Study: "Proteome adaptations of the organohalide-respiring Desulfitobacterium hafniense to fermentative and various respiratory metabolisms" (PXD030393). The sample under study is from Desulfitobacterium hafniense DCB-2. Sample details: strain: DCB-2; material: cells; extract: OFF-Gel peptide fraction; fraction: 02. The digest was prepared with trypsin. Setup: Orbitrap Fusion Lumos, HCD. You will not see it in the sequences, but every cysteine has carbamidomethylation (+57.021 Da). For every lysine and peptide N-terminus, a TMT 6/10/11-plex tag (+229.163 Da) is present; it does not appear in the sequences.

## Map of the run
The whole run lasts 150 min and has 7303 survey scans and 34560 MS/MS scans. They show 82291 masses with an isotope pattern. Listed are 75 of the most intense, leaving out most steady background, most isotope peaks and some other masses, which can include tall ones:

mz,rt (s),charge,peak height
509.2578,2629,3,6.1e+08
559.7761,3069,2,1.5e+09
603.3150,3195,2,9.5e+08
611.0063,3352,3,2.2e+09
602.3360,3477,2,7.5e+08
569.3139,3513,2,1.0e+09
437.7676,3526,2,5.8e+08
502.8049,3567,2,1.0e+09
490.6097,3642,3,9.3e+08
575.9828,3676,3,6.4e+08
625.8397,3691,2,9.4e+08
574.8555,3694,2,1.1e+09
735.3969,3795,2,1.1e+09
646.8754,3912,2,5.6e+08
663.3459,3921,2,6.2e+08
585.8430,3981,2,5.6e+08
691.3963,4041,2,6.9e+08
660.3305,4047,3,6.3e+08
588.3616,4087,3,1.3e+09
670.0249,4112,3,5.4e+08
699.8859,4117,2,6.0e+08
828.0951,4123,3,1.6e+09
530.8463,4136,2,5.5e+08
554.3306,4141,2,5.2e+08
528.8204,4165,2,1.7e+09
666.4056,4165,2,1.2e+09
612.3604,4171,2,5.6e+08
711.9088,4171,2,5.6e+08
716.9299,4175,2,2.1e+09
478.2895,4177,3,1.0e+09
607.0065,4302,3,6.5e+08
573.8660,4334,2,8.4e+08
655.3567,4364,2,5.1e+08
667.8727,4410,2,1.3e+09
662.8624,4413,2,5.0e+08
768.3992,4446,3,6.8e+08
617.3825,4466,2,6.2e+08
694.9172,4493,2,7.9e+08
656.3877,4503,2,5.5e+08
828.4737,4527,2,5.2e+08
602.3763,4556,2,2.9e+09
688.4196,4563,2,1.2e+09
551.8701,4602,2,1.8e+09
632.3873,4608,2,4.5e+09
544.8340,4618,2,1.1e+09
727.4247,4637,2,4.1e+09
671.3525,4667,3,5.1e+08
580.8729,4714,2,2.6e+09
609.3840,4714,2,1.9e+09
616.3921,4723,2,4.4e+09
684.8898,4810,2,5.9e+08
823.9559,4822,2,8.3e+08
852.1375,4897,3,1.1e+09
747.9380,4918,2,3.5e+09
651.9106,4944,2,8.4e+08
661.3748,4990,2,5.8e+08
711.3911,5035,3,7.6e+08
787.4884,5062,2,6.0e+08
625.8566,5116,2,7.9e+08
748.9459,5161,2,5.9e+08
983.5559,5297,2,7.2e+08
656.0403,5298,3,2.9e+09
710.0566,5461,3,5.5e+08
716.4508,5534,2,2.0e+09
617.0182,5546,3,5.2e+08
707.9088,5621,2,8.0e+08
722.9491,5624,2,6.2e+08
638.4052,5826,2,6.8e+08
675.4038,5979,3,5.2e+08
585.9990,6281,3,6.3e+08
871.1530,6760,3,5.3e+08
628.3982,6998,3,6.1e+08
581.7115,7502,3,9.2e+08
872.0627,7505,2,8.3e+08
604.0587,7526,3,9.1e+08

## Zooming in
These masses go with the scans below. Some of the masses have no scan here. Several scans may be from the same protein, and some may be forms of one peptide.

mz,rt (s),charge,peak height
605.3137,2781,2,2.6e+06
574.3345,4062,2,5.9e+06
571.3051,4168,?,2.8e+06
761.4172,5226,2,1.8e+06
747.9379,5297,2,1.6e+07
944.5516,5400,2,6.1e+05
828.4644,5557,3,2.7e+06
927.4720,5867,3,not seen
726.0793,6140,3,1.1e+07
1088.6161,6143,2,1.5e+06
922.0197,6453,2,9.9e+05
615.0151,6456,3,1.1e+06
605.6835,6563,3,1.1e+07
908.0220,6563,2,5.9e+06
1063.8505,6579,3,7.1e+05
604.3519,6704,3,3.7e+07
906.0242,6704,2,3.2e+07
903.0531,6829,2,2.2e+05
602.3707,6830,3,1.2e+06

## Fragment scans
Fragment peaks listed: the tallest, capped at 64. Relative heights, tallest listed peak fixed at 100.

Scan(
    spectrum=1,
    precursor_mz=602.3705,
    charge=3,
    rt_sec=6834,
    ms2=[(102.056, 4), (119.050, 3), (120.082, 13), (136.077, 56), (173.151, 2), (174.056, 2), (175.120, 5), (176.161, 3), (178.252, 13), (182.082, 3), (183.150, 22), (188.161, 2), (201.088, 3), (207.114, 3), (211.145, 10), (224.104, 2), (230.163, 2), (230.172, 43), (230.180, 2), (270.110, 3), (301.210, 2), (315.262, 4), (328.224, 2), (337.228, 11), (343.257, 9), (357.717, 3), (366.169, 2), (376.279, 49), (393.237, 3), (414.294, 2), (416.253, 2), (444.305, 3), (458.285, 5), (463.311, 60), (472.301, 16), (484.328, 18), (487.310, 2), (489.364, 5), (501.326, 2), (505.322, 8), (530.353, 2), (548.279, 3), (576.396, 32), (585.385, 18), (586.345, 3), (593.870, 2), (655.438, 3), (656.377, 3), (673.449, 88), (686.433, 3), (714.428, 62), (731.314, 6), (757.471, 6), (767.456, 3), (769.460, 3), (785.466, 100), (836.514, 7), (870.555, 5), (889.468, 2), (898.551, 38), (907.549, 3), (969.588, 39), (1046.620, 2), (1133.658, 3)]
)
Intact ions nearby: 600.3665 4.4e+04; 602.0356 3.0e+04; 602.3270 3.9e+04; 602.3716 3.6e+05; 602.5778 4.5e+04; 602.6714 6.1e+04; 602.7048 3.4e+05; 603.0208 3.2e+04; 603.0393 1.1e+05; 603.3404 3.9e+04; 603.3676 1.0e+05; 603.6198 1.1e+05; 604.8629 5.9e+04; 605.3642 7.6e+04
Matched peaks: 102.056 is immonium E, 136.077 is immonium Y, 183.150 is int PL-CO, 201.088 is int EA, 211.145 is int PL, 230.172 is whole tag, 315.262 is a1, 328.224 is y4-H2O^2, 337.228 is y4^2, 343.257 is b1, 376.279 is y1, 444.305 is a2, 463.311 is y2, 472.301 is b2, 576.396 is y3, 585.385 is b3, 655.438 is y4-H2O, 673.449 is y4, 686.433 is a4, 714.428 is b4, 757.471 is a5, 767.456 is b5-H2O, 785.466 is b5, 836.514 is y5, 870.555 is a6, 898.551 is b6, 907.549 is y6, 969.588 is b7
Call: LELEAIAYPLSK (secure, 99%)

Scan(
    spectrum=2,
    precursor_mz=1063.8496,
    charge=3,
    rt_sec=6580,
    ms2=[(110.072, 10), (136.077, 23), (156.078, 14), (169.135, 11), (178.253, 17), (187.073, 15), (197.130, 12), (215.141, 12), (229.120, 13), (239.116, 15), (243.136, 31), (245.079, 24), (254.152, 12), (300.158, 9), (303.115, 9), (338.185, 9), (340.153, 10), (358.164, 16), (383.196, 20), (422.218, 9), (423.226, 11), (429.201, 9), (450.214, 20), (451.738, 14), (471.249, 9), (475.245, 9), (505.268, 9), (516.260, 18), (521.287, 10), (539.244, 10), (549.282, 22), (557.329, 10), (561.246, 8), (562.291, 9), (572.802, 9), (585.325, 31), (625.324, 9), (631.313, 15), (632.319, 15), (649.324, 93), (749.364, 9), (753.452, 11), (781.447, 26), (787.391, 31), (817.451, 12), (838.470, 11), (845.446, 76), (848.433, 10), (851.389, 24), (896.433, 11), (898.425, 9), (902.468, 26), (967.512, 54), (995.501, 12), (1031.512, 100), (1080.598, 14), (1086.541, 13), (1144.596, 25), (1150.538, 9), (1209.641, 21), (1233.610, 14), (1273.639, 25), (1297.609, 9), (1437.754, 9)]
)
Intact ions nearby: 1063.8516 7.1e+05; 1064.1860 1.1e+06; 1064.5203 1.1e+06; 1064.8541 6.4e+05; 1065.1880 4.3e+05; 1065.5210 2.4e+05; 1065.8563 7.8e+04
Matched peaks: nothing assigned
Call: no confident match

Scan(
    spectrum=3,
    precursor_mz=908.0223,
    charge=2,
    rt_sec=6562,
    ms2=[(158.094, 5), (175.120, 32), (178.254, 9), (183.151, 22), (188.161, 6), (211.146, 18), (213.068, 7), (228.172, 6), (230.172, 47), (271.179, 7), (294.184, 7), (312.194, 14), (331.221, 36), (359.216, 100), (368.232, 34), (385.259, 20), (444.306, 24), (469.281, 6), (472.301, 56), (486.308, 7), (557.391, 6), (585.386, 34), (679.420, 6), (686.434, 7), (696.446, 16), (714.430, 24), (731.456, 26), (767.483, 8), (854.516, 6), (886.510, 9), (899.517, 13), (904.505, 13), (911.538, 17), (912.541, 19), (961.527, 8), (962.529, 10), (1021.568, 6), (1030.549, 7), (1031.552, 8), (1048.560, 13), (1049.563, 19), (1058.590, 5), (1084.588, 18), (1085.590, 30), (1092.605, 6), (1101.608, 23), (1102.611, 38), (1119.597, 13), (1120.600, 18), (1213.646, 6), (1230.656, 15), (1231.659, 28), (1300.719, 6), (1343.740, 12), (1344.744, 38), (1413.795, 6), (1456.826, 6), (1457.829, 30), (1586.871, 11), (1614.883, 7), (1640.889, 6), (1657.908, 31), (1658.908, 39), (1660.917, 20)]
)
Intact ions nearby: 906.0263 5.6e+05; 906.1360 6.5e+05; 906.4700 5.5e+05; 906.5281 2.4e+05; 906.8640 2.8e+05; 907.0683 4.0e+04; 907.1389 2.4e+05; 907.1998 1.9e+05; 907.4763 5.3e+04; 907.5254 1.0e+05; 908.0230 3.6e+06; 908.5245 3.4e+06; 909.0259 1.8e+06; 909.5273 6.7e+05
Matched peaks: 158.094 is y1-NH3, 175.120 is y1, 183.151 is int PL-CO, 211.146 is int PL, 230.172 is whole tag, 271.179 is y2-NH3, 294.184 is int PLT-H2O, 312.194 is int PLT, 331.221 is a1, 359.216 is b1, 368.232 is y3-NH3, 385.259 is y3, 444.306 is a2, 469.281 is y4-NH3, 472.301 is b2, 486.308 is y4, 557.391 is a3, 585.386 is b3, 679.420 is y6-NH3, 686.434 is a4, 696.446 is y6, 714.430 is b4, 767.483 is y7, 854.516 is y8, 904.505 is b5, 911.538 is y9, 912.541 is y9+i, 961.527 is b6, 1030.549 is b7-H2O, 1031.552 is b7-H2O+i, 1048.560 is b7, 1084.588 is y10-NH3, 1101.608 is y10, 1119.597 is b8, 1120.600 is b8+i, 1230.656 is y11, 1343.740 is y12, 1456.826 is y13
Call: EILEW(+3.99)GSAPLTPLR (probable, 90%)

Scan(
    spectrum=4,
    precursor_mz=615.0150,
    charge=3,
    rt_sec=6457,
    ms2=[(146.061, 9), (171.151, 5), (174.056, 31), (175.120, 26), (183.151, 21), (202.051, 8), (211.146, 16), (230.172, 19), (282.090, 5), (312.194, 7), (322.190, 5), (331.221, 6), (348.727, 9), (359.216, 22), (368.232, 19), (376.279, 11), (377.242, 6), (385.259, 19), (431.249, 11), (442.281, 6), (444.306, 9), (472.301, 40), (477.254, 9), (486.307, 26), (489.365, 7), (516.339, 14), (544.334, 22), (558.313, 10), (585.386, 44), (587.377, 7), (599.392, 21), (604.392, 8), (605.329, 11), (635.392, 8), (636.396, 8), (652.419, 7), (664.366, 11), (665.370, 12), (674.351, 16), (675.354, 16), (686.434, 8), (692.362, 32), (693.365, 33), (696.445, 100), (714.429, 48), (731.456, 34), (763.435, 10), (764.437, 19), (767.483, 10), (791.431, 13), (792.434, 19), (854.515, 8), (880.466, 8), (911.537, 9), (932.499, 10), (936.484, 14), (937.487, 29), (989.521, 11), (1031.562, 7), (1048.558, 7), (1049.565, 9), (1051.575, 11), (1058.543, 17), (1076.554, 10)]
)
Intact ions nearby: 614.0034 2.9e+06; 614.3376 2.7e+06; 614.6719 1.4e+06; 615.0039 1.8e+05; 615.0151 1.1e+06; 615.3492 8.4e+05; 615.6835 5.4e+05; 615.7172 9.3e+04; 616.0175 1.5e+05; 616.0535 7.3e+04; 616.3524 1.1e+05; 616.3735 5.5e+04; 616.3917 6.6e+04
Relative to scan 3, this peptide measures about 27.99 Da heavier. Shared peaks include scan 3's b4, y1, y3, y4, y6, y7, y8 and y9. Moved by the same mass: that scan's b5 to 932.499, b6 to 989.521, b7 to 1076.554.
Matched peaks: 175.120 is y1, 183.151 is int PL-CO, 211.146 is int PL, 230.172 is whole tag, 312.194 is int PLT, 331.221 is a1, 348.727 is y6^2, 359.216 is b1, 368.232 is y3-NH3, 385.259 is y3, 444.306 is a2, 472.301 is b2, 486.307 is y4, 585.386 is b3, 599.392 is y5, 686.434 is a4, 696.445 is y6, 714.429 is b4, 767.483 is y7, 854.515 is y8, 911.537 is y9, 932.499 is b5, 989.521 is b6, 1048.558 is a7, 1049.565 is a7+i, 1058.543 is b7-H2O, 1076.554 is b7
Call: EILEW(+31.99)GSAPLTPLR (probable, 90%)

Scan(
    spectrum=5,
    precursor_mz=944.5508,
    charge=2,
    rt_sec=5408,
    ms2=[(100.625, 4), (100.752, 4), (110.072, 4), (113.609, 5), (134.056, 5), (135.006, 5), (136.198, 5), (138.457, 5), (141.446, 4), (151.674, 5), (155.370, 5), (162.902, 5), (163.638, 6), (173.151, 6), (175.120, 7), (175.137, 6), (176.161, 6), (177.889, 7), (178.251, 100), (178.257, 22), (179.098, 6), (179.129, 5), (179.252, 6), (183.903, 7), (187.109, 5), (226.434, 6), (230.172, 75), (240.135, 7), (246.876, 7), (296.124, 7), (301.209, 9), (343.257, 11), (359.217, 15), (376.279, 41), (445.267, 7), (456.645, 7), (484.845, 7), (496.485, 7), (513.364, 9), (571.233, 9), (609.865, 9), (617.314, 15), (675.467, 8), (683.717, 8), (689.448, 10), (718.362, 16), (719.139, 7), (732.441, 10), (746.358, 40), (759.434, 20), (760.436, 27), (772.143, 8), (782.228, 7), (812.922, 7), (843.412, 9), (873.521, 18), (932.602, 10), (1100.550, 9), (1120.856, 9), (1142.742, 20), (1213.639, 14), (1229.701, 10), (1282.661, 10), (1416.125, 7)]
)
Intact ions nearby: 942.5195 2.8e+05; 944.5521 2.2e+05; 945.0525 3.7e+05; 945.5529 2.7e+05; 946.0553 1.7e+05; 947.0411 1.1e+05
Matched peaks: 230.172 is whole tag, 359.217 is b1, 376.279 is y1, 445.267 is a2, 617.314 is b4, 675.467 is y4, 718.362 is a5, 746.358 is b5, 843.412 is b6, 932.602 is y7, 1100.550 is b9, 1142.742 is y9, 1213.639 is b10, 1282.661 is b11-H2O
Call: ENGSEPIGSISIVK (secure, 99%)

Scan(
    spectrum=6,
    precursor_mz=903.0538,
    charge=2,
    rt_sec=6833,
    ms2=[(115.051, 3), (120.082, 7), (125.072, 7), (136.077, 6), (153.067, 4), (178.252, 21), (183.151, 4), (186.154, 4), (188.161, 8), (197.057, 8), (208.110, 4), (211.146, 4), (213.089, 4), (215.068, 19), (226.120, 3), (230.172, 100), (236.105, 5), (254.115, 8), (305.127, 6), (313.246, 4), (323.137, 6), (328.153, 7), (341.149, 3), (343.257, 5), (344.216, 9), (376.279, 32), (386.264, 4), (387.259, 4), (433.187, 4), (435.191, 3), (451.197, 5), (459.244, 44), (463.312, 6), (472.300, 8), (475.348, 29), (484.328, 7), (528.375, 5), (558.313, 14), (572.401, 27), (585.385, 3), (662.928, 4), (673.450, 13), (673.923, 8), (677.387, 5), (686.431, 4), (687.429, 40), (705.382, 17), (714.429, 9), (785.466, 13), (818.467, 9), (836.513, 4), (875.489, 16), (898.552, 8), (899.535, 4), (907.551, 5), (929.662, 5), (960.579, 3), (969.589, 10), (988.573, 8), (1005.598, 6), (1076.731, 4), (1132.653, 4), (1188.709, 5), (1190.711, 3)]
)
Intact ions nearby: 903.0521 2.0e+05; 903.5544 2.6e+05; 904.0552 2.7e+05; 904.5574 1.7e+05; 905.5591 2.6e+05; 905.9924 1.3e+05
Same neutral mass as scan 1, in a different charge state and at about the same time. Shared peaks include scan 1's b5, b6, b7, y1, y2, y4, y5 and y6.
Matched peaks: 136.077 is immonium Y, 230.172 is whole tag, 343.257 is b1, 376.279 is y1, 463.312 is y2, 472.300 is b2, 585.385 is b3, 673.450 is y4, 686.431 is a4, 714.429 is b4, 785.466 is b5, 836.513 is y5, 898.552 is b6, 907.551 is y6, 969.589 is b7, 1132.653 is b8
Call: LELEAIAYPLSK (secure, 99%)

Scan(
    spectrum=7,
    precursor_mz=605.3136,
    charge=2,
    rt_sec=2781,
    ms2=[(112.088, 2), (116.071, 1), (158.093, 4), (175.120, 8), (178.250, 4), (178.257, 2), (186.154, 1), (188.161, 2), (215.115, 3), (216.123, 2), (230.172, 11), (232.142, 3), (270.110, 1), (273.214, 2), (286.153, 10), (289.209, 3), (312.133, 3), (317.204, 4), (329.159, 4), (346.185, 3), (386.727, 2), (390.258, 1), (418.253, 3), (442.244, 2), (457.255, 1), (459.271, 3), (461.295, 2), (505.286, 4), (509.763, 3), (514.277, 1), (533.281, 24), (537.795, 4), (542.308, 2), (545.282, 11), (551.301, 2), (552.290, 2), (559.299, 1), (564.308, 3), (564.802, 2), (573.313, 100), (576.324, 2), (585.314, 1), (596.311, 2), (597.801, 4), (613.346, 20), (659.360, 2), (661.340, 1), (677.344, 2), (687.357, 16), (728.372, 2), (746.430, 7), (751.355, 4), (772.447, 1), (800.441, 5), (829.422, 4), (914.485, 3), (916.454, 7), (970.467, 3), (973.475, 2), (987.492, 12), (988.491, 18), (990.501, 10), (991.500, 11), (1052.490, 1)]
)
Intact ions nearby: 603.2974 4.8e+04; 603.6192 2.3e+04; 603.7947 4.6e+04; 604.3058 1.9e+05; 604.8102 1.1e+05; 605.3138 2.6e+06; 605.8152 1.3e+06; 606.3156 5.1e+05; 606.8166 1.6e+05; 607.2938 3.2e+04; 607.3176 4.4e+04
Matched peaks: 112.088 is immonium R-NH3, 158.093 is y1-NH3, 175.120 is y1, 215.115 is y2-NH3, 230.172 is whole tag, 232.142 is y2, 289.209 is a1, 317.204 is b1, 329.159 is y3-NH3, 346.185 is y3, 390.258 is a2, 418.253 is b2, 442.244 is y4-NH3, 459.271 is y4, 505.286 is a3, 533.281 is b3, 542.308 is y5-CH4SO, 573.313 is precursor-CH4SO^2, 596.311 is precursor-H2O^2, 613.346 is y6-CH4SO, 677.344 is y6, 687.357 is b5-CH4SO, 728.372 is y7-CH4SO, 751.355 is b5, 800.441 is b6-CH4SO, 829.422 is y8-CH4SO, 914.485 is b7-CH4SO
Call: STDAM(+15.99)INGR (secure, 99%)

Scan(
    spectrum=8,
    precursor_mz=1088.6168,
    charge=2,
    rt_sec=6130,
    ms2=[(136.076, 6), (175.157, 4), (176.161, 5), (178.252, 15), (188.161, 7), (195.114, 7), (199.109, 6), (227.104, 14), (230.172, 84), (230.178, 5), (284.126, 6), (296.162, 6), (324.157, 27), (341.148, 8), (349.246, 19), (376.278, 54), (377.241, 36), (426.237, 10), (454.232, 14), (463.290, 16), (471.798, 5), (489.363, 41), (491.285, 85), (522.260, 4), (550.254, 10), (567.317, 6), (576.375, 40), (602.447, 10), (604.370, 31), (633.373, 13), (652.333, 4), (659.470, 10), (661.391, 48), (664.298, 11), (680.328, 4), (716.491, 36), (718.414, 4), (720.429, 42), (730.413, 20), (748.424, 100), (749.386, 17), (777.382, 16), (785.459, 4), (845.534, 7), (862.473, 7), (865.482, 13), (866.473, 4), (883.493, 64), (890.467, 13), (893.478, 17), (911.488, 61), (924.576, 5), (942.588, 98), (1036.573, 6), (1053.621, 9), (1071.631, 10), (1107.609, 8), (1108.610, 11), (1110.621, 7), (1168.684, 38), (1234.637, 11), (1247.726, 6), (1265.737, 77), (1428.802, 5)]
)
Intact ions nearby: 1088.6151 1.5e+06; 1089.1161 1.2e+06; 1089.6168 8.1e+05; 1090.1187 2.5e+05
Matched peaks: 136.076 is immonium Y, 195.114 is int PP, 199.109 is int PE-CO, 227.104 is int PE, 230.172 is whole tag, 284.126 is int PEG, 324.157 is int PPE, 341.148 is int PEGG, 349.246 is a1, 376.278 is y1, 377.241 is b1, 454.232 is int PEGGI, 463.290 is a2, 489.363 is y2, 491.285 is b2, 550.254 is int PPEPE, 567.317 is int PEGGII, 576.375 is a3, 602.447 is y3, 604.370 is b3, 633.373 is y10^2, 659.470 is y4, 661.391 is b4, 716.491 is y5, 720.429 is a5, 730.413 is b5-H2O, 748.424 is b5, 845.534 is y6, 883.493 is a6, 893.478 is b6-H2O, 911.488 is b6, 924.576 is y7-H2O, 942.588 is y7, 1053.621 is y8-H2O, 1071.631 is y8, 1168.684 is y9, 1234.637 is b9, 1247.726 is y10-H2O, 1265.737 is y10, 1428.802 is y11
Call: FNIGSYPPEPEGGIIK (secure, 99%)

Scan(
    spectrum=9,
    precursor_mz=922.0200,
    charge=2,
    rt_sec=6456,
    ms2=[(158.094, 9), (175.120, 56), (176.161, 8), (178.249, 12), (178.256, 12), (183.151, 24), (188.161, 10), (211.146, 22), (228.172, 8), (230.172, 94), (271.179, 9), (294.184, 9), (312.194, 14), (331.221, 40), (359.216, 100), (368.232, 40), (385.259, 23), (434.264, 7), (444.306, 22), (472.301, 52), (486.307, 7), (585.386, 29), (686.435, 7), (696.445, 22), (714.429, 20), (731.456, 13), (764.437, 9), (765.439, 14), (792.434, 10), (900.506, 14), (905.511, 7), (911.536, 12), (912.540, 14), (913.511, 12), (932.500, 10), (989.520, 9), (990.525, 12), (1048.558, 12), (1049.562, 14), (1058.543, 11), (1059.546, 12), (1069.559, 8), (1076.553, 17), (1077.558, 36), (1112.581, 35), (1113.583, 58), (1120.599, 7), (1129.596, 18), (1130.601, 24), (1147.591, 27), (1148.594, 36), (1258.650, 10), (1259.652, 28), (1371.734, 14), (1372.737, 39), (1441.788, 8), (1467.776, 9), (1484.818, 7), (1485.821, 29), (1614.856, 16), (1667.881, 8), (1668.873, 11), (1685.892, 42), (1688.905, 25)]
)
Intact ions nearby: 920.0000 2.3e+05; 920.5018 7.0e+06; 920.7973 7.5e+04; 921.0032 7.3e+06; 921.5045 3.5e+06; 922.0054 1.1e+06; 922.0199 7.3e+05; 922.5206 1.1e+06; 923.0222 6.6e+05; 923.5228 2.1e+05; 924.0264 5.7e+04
The same neutral mass as scan 4, at another charge and at about the same time. Recurring here: scan 4's b5, b6, b7, y1, y3, y4, y6 and y9.
Matched peaks: 158.094 is y1-NH3, 175.120 is y1, 183.151 is int PL-CO, 211.146 is int PL, 230.172 is whole tag, 271.179 is y2-NH3, 294.184 is int PLT-H2O, 312.194 is int PLT, 331.221 is a1, 359.216 is b1, 368.232 is y3-NH3, 385.259 is y3, 444.306 is a2, 472.301 is b2, 486.307 is y4, 585.386 is b3, 686.435 is a4, 696.445 is y6, 714.429 is b4, 911.536 is y9, 913.511 is precursor-NH3^2, 932.500 is b5, 989.520 is b6, 990.525 is b6+i, 1048.558 is a7, 1049.562 is a7+i, 1058.543 is b7-H2O, 1059.546 is b7-H2O+i, 1076.553 is b7, 1112.581 is y10-NH3, 1147.591 is b8, 1148.594 is b8+i, 1258.650 is y11, 1371.734 is y12, 1484.818 is y13
Call: EILEW(+31.99)GSAPLTPLR (probable, 90%)

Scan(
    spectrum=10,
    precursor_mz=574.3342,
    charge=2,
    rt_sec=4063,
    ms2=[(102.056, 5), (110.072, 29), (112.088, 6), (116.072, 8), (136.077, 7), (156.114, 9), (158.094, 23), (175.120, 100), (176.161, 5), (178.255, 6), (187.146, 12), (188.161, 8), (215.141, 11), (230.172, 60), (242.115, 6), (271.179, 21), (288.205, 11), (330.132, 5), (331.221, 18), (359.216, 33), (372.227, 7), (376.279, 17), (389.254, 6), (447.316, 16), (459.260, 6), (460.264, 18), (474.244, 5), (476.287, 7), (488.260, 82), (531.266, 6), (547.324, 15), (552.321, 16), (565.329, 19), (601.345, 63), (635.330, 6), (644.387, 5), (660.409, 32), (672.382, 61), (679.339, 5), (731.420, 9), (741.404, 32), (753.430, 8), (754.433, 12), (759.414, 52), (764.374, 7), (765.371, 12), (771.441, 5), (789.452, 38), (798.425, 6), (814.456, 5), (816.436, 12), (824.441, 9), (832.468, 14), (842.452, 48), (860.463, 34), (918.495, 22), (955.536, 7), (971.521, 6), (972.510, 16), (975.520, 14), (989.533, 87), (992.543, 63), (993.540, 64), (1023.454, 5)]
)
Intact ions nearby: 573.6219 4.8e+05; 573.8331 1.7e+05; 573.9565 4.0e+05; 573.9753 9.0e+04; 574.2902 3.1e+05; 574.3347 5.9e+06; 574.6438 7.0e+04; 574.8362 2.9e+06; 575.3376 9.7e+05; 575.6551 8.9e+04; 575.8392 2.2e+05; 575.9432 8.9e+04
Matched peaks: 102.056 is immonium E, 112.088 is immonium R-NH3, 158.094 is y1-NH3, 175.120 is y1, 187.146 is int TL-CO, 215.141 is int TL, 230.172 is whole tag, 271.179 is y2-NH3, 288.205 is y2, 331.221 is a1, 359.216 is b1, 372.227 is y3-NH3, 389.254 is y3, 459.260 is y4-NH3, 460.264 is a2, 476.287 is y4, 488.260 is b2, 547.324 is y5, 565.329 is precursor-H2O^2, 601.345 is b3, 644.387 is a4, 660.409 is y6, 672.382 is b4, 731.420 is a5, 741.404 is b5-H2O, 759.414 is b5, 771.441 is y7-H2O, 789.452 is y7, 832.468 is a6, 842.452 is b6-H2O, 860.463 is b6, 955.536 is b7-H2O
Call: EEIASTLR (secure, 99%)

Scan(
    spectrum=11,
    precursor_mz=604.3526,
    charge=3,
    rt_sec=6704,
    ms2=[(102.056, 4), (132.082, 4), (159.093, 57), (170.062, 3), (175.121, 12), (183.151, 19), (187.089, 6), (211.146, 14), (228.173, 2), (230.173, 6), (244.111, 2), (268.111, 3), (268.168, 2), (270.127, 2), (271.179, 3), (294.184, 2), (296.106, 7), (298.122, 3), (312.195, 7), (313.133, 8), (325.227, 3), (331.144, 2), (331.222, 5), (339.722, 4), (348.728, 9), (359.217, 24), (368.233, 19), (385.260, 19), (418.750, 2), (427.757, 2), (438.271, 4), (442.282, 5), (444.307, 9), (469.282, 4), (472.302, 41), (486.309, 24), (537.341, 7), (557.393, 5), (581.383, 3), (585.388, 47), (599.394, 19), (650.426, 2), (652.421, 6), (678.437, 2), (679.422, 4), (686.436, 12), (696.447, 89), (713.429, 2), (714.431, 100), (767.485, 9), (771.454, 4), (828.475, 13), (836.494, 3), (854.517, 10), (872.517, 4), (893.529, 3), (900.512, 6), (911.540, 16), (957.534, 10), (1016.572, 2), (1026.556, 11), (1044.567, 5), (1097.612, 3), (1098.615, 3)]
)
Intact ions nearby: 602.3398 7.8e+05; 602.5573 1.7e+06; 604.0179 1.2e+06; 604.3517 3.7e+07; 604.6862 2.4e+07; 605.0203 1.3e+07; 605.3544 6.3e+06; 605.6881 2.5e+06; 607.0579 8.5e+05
Compared with scan 3, this peptide measures about 3.99 Da lighter. The peaks in common include that scan's b4, y1, y3, y4, y6, y7, y8 and y9. Shifted by that mass: scan 3's b5 to 900.512, b6 to 957.534, b7 to 1044.567, y10 to 1097.612.
Matched peaks: 102.056 is immonium E, 159.093 is immonium W, 175.121 is y1, 183.151 is int PL-CO, 211.146 is int PL, 230.173 is whole tag, 244.111 is int WG, 271.179 is y2-NH3, 294.184 is int PLT-H2O, 312.195 is int PLT, 313.133 is int WGS-H2O, 331.144 is int WGS, 331.222 is a1, 339.722 is y6-H2O^2, 348.728 is y6^2, 359.217 is b1, 368.233 is y3-NH3, 385.260 is y3, 444.307 is a2, 469.282 is y4-NH3, 472.302 is b2, 486.309 is y4, 557.393 is a3, 581.383 is y5-H2O, 585.388 is b3, 599.394 is y5, 678.437 is y6-H2O, 679.422 is y6-NH3, 686.436 is a4, 696.447 is y6, 714.431 is b4, 767.485 is y7, 854.517 is y8, 872.517 is a5, 893.529 is y9-H2O, 900.512 is b5, 911.540 is y9, 957.534 is b6, 1016.572 is a7, 1026.556 is b7-H2O, 1044.567 is b7, 1097.612 is y10, 1098.615 is y10+i
Call: EILEWGSAPLTPLR (secure, 99%)

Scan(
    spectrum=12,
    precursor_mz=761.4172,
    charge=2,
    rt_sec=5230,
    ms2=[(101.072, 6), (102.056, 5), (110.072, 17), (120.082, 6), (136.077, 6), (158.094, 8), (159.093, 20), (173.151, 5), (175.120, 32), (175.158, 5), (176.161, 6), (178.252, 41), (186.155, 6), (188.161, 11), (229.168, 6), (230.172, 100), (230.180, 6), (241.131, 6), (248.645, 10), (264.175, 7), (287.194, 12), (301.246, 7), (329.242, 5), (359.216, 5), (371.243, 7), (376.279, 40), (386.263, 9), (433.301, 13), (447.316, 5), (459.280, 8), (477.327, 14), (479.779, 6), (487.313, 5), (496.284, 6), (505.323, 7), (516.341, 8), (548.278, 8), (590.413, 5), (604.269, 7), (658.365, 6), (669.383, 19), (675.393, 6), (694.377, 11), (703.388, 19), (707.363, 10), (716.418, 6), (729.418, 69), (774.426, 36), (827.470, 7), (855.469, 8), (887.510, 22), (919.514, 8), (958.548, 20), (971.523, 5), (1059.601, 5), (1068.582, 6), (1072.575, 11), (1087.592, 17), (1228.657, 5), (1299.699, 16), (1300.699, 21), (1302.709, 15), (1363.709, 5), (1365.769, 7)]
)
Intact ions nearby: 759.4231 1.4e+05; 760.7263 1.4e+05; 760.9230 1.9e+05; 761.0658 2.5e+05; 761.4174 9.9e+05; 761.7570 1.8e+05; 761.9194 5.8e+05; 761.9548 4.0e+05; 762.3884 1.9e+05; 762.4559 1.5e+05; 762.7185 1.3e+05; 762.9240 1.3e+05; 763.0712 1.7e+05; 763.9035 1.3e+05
Matched peaks: 102.056 is immonium E, 158.094 is y1-NH3, 175.120 is y1, 230.172 is whole tag, 287.194 is b1, 371.243 is y3-CH4SO, 386.263 is b2, 487.313 is b3, 675.393 is a5, 703.388 is b5, 729.418 is precursor-CH4SO^2, 774.426 is b6, 887.510 is b7, 958.548 is b8, 971.523 is y9-CH4SO, 1059.601 is a9, 1072.575 is y10-CH4SO, 1087.592 is b9
Call: GVTSEALAELM(+15.99)R (secure, 99%)

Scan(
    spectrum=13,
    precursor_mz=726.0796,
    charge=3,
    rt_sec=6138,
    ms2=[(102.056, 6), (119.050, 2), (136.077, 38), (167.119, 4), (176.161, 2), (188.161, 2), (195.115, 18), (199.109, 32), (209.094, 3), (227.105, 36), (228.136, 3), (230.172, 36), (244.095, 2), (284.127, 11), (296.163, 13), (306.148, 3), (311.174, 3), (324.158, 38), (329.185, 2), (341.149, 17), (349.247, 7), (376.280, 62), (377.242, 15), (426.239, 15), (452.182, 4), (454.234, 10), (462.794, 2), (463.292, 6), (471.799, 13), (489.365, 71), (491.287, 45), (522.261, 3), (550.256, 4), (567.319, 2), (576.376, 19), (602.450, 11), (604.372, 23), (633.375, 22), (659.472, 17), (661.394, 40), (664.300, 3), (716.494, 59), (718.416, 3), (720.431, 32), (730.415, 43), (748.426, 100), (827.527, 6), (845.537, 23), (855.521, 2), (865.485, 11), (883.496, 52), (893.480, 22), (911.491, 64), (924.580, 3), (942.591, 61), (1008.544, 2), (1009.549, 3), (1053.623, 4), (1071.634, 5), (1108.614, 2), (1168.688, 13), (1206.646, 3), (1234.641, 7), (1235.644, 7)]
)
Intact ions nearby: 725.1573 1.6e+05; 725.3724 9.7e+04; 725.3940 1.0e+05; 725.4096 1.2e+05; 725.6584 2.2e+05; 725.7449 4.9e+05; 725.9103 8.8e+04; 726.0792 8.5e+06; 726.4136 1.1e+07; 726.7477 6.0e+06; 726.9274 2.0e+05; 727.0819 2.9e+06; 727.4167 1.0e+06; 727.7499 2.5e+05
The same neutral mass as scan 8, at another charge and at about the same time. The peaks in common include scan 8's y3, y4, y5, y6, y7, y8, y9 and y10^2.
Matched peaks: 102.056 is immonium E, 136.077 is immonium Y, 167.119 is int PP-CO, 195.115 is int PP, 199.109 is int PE-CO, 209.094 is int PE-H2O, 227.105 is int PE, 228.136 is int NI, 230.172 is whole tag, 244.095 is int EGG, 284.127 is int PEG, 306.148 is int PPE-H2O, 324.158 is int PPE, 341.149 is int PEGG, 349.247 is a1, 376.280 is y1, 377.242 is b1, 454.234 is int PEGGI, 462.794 is y7-H2O^2, 463.292 is a2, 471.799 is y7^2, 489.365 is y2, 491.287 is b2, 550.256 is int PPEPE, 567.319 is int PEGGII, 576.376 is a3, 602.450 is y3, 604.372 is b3, 633.375 is y10^2, 659.472 is y4, 661.394 is b4, 716.494 is y5, 720.431 is a5, 730.415 is b5-H2O, 748.426 is b5, 827.527 is y6-H2O, 845.537 is y6, 883.496 is a6, 893.480 is b6-H2O, 911.491 is b6, 924.580 is y7-H2O, 942.591 is y7, 1008.544 is b7, 1009.549 is b7+i, 1053.623 is y8-H2O, 1071.634 is y8, 1168.688 is y9, 1206.646 is a9, 1234.641 is b9, 1235.644 is b9+i
Call: FNIGSYPPEPEGGIIK (secure, 99%)

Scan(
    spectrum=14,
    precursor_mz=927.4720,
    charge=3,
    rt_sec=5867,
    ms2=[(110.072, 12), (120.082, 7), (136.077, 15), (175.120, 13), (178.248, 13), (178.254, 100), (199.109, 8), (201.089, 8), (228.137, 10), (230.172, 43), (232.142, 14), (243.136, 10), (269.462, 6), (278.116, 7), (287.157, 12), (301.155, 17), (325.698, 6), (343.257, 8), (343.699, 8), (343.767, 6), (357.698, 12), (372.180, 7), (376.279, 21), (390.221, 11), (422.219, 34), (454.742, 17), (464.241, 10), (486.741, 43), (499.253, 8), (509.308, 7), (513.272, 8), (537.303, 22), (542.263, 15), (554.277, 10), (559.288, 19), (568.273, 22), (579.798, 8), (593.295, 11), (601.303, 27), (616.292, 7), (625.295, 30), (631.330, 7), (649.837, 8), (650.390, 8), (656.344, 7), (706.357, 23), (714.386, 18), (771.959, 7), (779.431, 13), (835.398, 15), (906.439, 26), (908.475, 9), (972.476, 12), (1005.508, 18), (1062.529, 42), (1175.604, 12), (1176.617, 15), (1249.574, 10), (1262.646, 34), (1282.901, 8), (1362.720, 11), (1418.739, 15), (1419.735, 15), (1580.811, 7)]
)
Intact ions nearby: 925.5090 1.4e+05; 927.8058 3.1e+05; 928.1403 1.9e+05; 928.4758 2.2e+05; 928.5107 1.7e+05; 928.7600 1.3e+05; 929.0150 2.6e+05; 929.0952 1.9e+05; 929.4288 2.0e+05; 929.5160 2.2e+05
Matched peaks: 110.072 is immonium H, 120.082 is immonium F, 136.077 is immonium Y, 175.120 is y1, 199.109 is int PT, 201.089 is int AE, 228.137 is int NL, 230.172 is whole tag, 232.142 is y2, 243.136 is int LE, 278.116 is int YN, 301.155 is b3^2, 357.698 is b4^2, 372.180 is int LEE, 422.219 is b5^2, 464.241 is b2, 486.741 is b6^2, 537.303 is b3-CH4SO, 542.263 is y5-NH3, 559.288 is y5, 568.273 is b7^2, 579.798 is y11-NH3^2, 601.303 is b3, 616.292 is b8-H2O^2, 625.295 is b8^2, 650.390 is b4-CH4SO, 706.357 is y6, 714.386 is b4, 779.431 is b5-CH4SO, 835.398 is y7, 906.439 is y8, 908.475 is b6-CH4SO, 972.476 is b6, 1005.508 is y9, 1062.529 is y10, 1175.604 is y11, 1176.617 is y11+i, 1249.574 is b8, 1262.646 is y12, 1418.739 is y14, 1419.735 is y14+i
Call: SM(+15.99)HLEEYNLGVSIGVAEFPTEGR (secure, 99%)

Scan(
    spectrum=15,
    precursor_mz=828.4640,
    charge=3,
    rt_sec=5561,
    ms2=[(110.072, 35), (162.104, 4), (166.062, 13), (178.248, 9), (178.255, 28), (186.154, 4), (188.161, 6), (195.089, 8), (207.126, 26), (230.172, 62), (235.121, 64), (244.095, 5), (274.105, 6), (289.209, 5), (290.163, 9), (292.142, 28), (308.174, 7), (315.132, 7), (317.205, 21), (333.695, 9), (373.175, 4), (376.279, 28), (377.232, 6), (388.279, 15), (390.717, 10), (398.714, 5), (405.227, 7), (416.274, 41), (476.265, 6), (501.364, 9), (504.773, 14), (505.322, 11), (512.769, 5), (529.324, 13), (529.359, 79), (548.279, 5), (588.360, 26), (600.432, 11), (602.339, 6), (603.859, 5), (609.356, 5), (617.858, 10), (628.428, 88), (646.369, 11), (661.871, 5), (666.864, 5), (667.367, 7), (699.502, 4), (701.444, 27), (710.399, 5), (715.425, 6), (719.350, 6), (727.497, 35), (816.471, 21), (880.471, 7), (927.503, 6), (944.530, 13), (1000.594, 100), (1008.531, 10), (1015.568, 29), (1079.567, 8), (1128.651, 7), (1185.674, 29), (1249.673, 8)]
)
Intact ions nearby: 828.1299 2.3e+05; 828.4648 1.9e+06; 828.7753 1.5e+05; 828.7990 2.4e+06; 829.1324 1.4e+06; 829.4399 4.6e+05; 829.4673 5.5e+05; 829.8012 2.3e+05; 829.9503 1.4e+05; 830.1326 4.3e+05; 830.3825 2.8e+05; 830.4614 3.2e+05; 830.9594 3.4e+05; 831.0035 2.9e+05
Matched peaks: 110.072 is immonium H, 195.089 is int HG, 207.126 is int PH-CO, 230.172 is whole tag, 235.121 is int PH, 244.095 is int QD, 274.105 is int TGD, 289.209 is a1, 292.142 is int PHG, 308.174 is int HGI, 315.132 is int AQD, 317.205 is b1, 373.175 is int VTGD, 376.279 is y1, 388.279 is a2, 405.227 is int PHGI, 416.274 is b2, 476.265 is int PHGIA, 501.364 is a3, 504.773 is y6^2, 505.322 is y2, 529.359 is b3, 588.360 is y3-CH4SO, 600.432 is a4, 617.858 is b10^2, 628.428 is b4, 646.369 is b11^2, 699.502 is a5, 701.444 is y4-CH4SO, 727.497 is b5, 816.471 is y5-CH4SO, 880.471 is y5, 944.530 is y6-CH4SO, 1000.594 is b8, 1008.531 is y6, 1015.568 is y7-CH4SO, 1079.567 is y7, 1128.651 is y8-CH4SO, 1185.674 is y9-CH4SO, 1249.673 is y9
Call: SVLVVTGDPHGIAQDIM(+15.99)EK (secure, 99%)

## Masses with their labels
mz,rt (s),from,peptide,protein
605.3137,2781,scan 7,STDAM(+15.99)INGR,Flagellar hook protein FlgE (B8FTP1)
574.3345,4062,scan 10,EEIASTLR,Diguanylate cyclase (B8G2F8)
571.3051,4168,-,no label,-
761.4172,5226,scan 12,GVTSEALAELM(+15.99)R,GCN5-related N-acetyltransferase (B8G1A1)
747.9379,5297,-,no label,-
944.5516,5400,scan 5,ENGSEPIGSISIVK,GCN5-related N-acetyltransferase (B8G1A1)
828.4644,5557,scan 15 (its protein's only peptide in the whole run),SVLVVTGDPHGIAQDIM(+15.99)EK,DUF2179 domain-containing protein (B8FYW4) (rests on one peptide)
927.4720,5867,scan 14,SM(+15.99)HLEEYNLGVSIGVAEFPTEGR,Diguanylate cyclase (B8G2F8)
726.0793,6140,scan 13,FNIGSYPPEPEGGIIK,Flagellar hook protein FlgE (B8FTP1)
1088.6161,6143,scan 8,FNIGSYPPEPEGGIIK,Flagellar hook protein FlgE (B8FTP1)
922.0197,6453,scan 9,EILEW(+31.99)GSAPLTPLR,Flagellar hook protein FlgE (B8FTP1)
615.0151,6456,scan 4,EILEW(+31.99)GSAPLTPLR,Flagellar hook protein FlgE (B8FTP1)
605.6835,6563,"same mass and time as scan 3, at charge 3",EILEW(+3.99)GSAPLTPLR,Flagellar hook protein FlgE (B8FTP1)
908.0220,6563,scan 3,EILEW(+3.99)GSAPLTPLR,Flagellar hook protein FlgE (B8FTP1)
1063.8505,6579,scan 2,no label,-
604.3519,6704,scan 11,EILEWGSAPLTPLR,Flagellar hook protein FlgE (B8FTP1)
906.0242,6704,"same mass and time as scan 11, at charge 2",EILEWGSAPLTPLR,Flagellar hook protein FlgE (B8FTP1)
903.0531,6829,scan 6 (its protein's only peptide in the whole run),LELEAIAYPLSK,Acetyl xylan esterase (B8G0T3) (rests on one peptide)
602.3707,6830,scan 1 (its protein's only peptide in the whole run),LELEAIAYPLSK,Acetyl xylan esterase (B8G0T3) (rests on one peptide)

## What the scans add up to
- Scans 3, 4, 7, 8, 9, 11 and 13: 3 peptides of Flagellar hook protein FlgE (Dhaf_4124, B8FTP1). These scans cover residues 91-99 and 146-175 of its 426 residues.
- Scans 5 and 12: 2 peptides of GCN5-related N-acetyltransferase (Dhaf_1259, B8G1A1). These scans cover residues 77-90 and 112-123 of its 189 residues.
- Scans 10 and 14: 2 peptides of Diguanylate cyclase (Dhaf_3290, B8G2F8). These scans cover residues 338-345 and 424-446 of its 473 residues.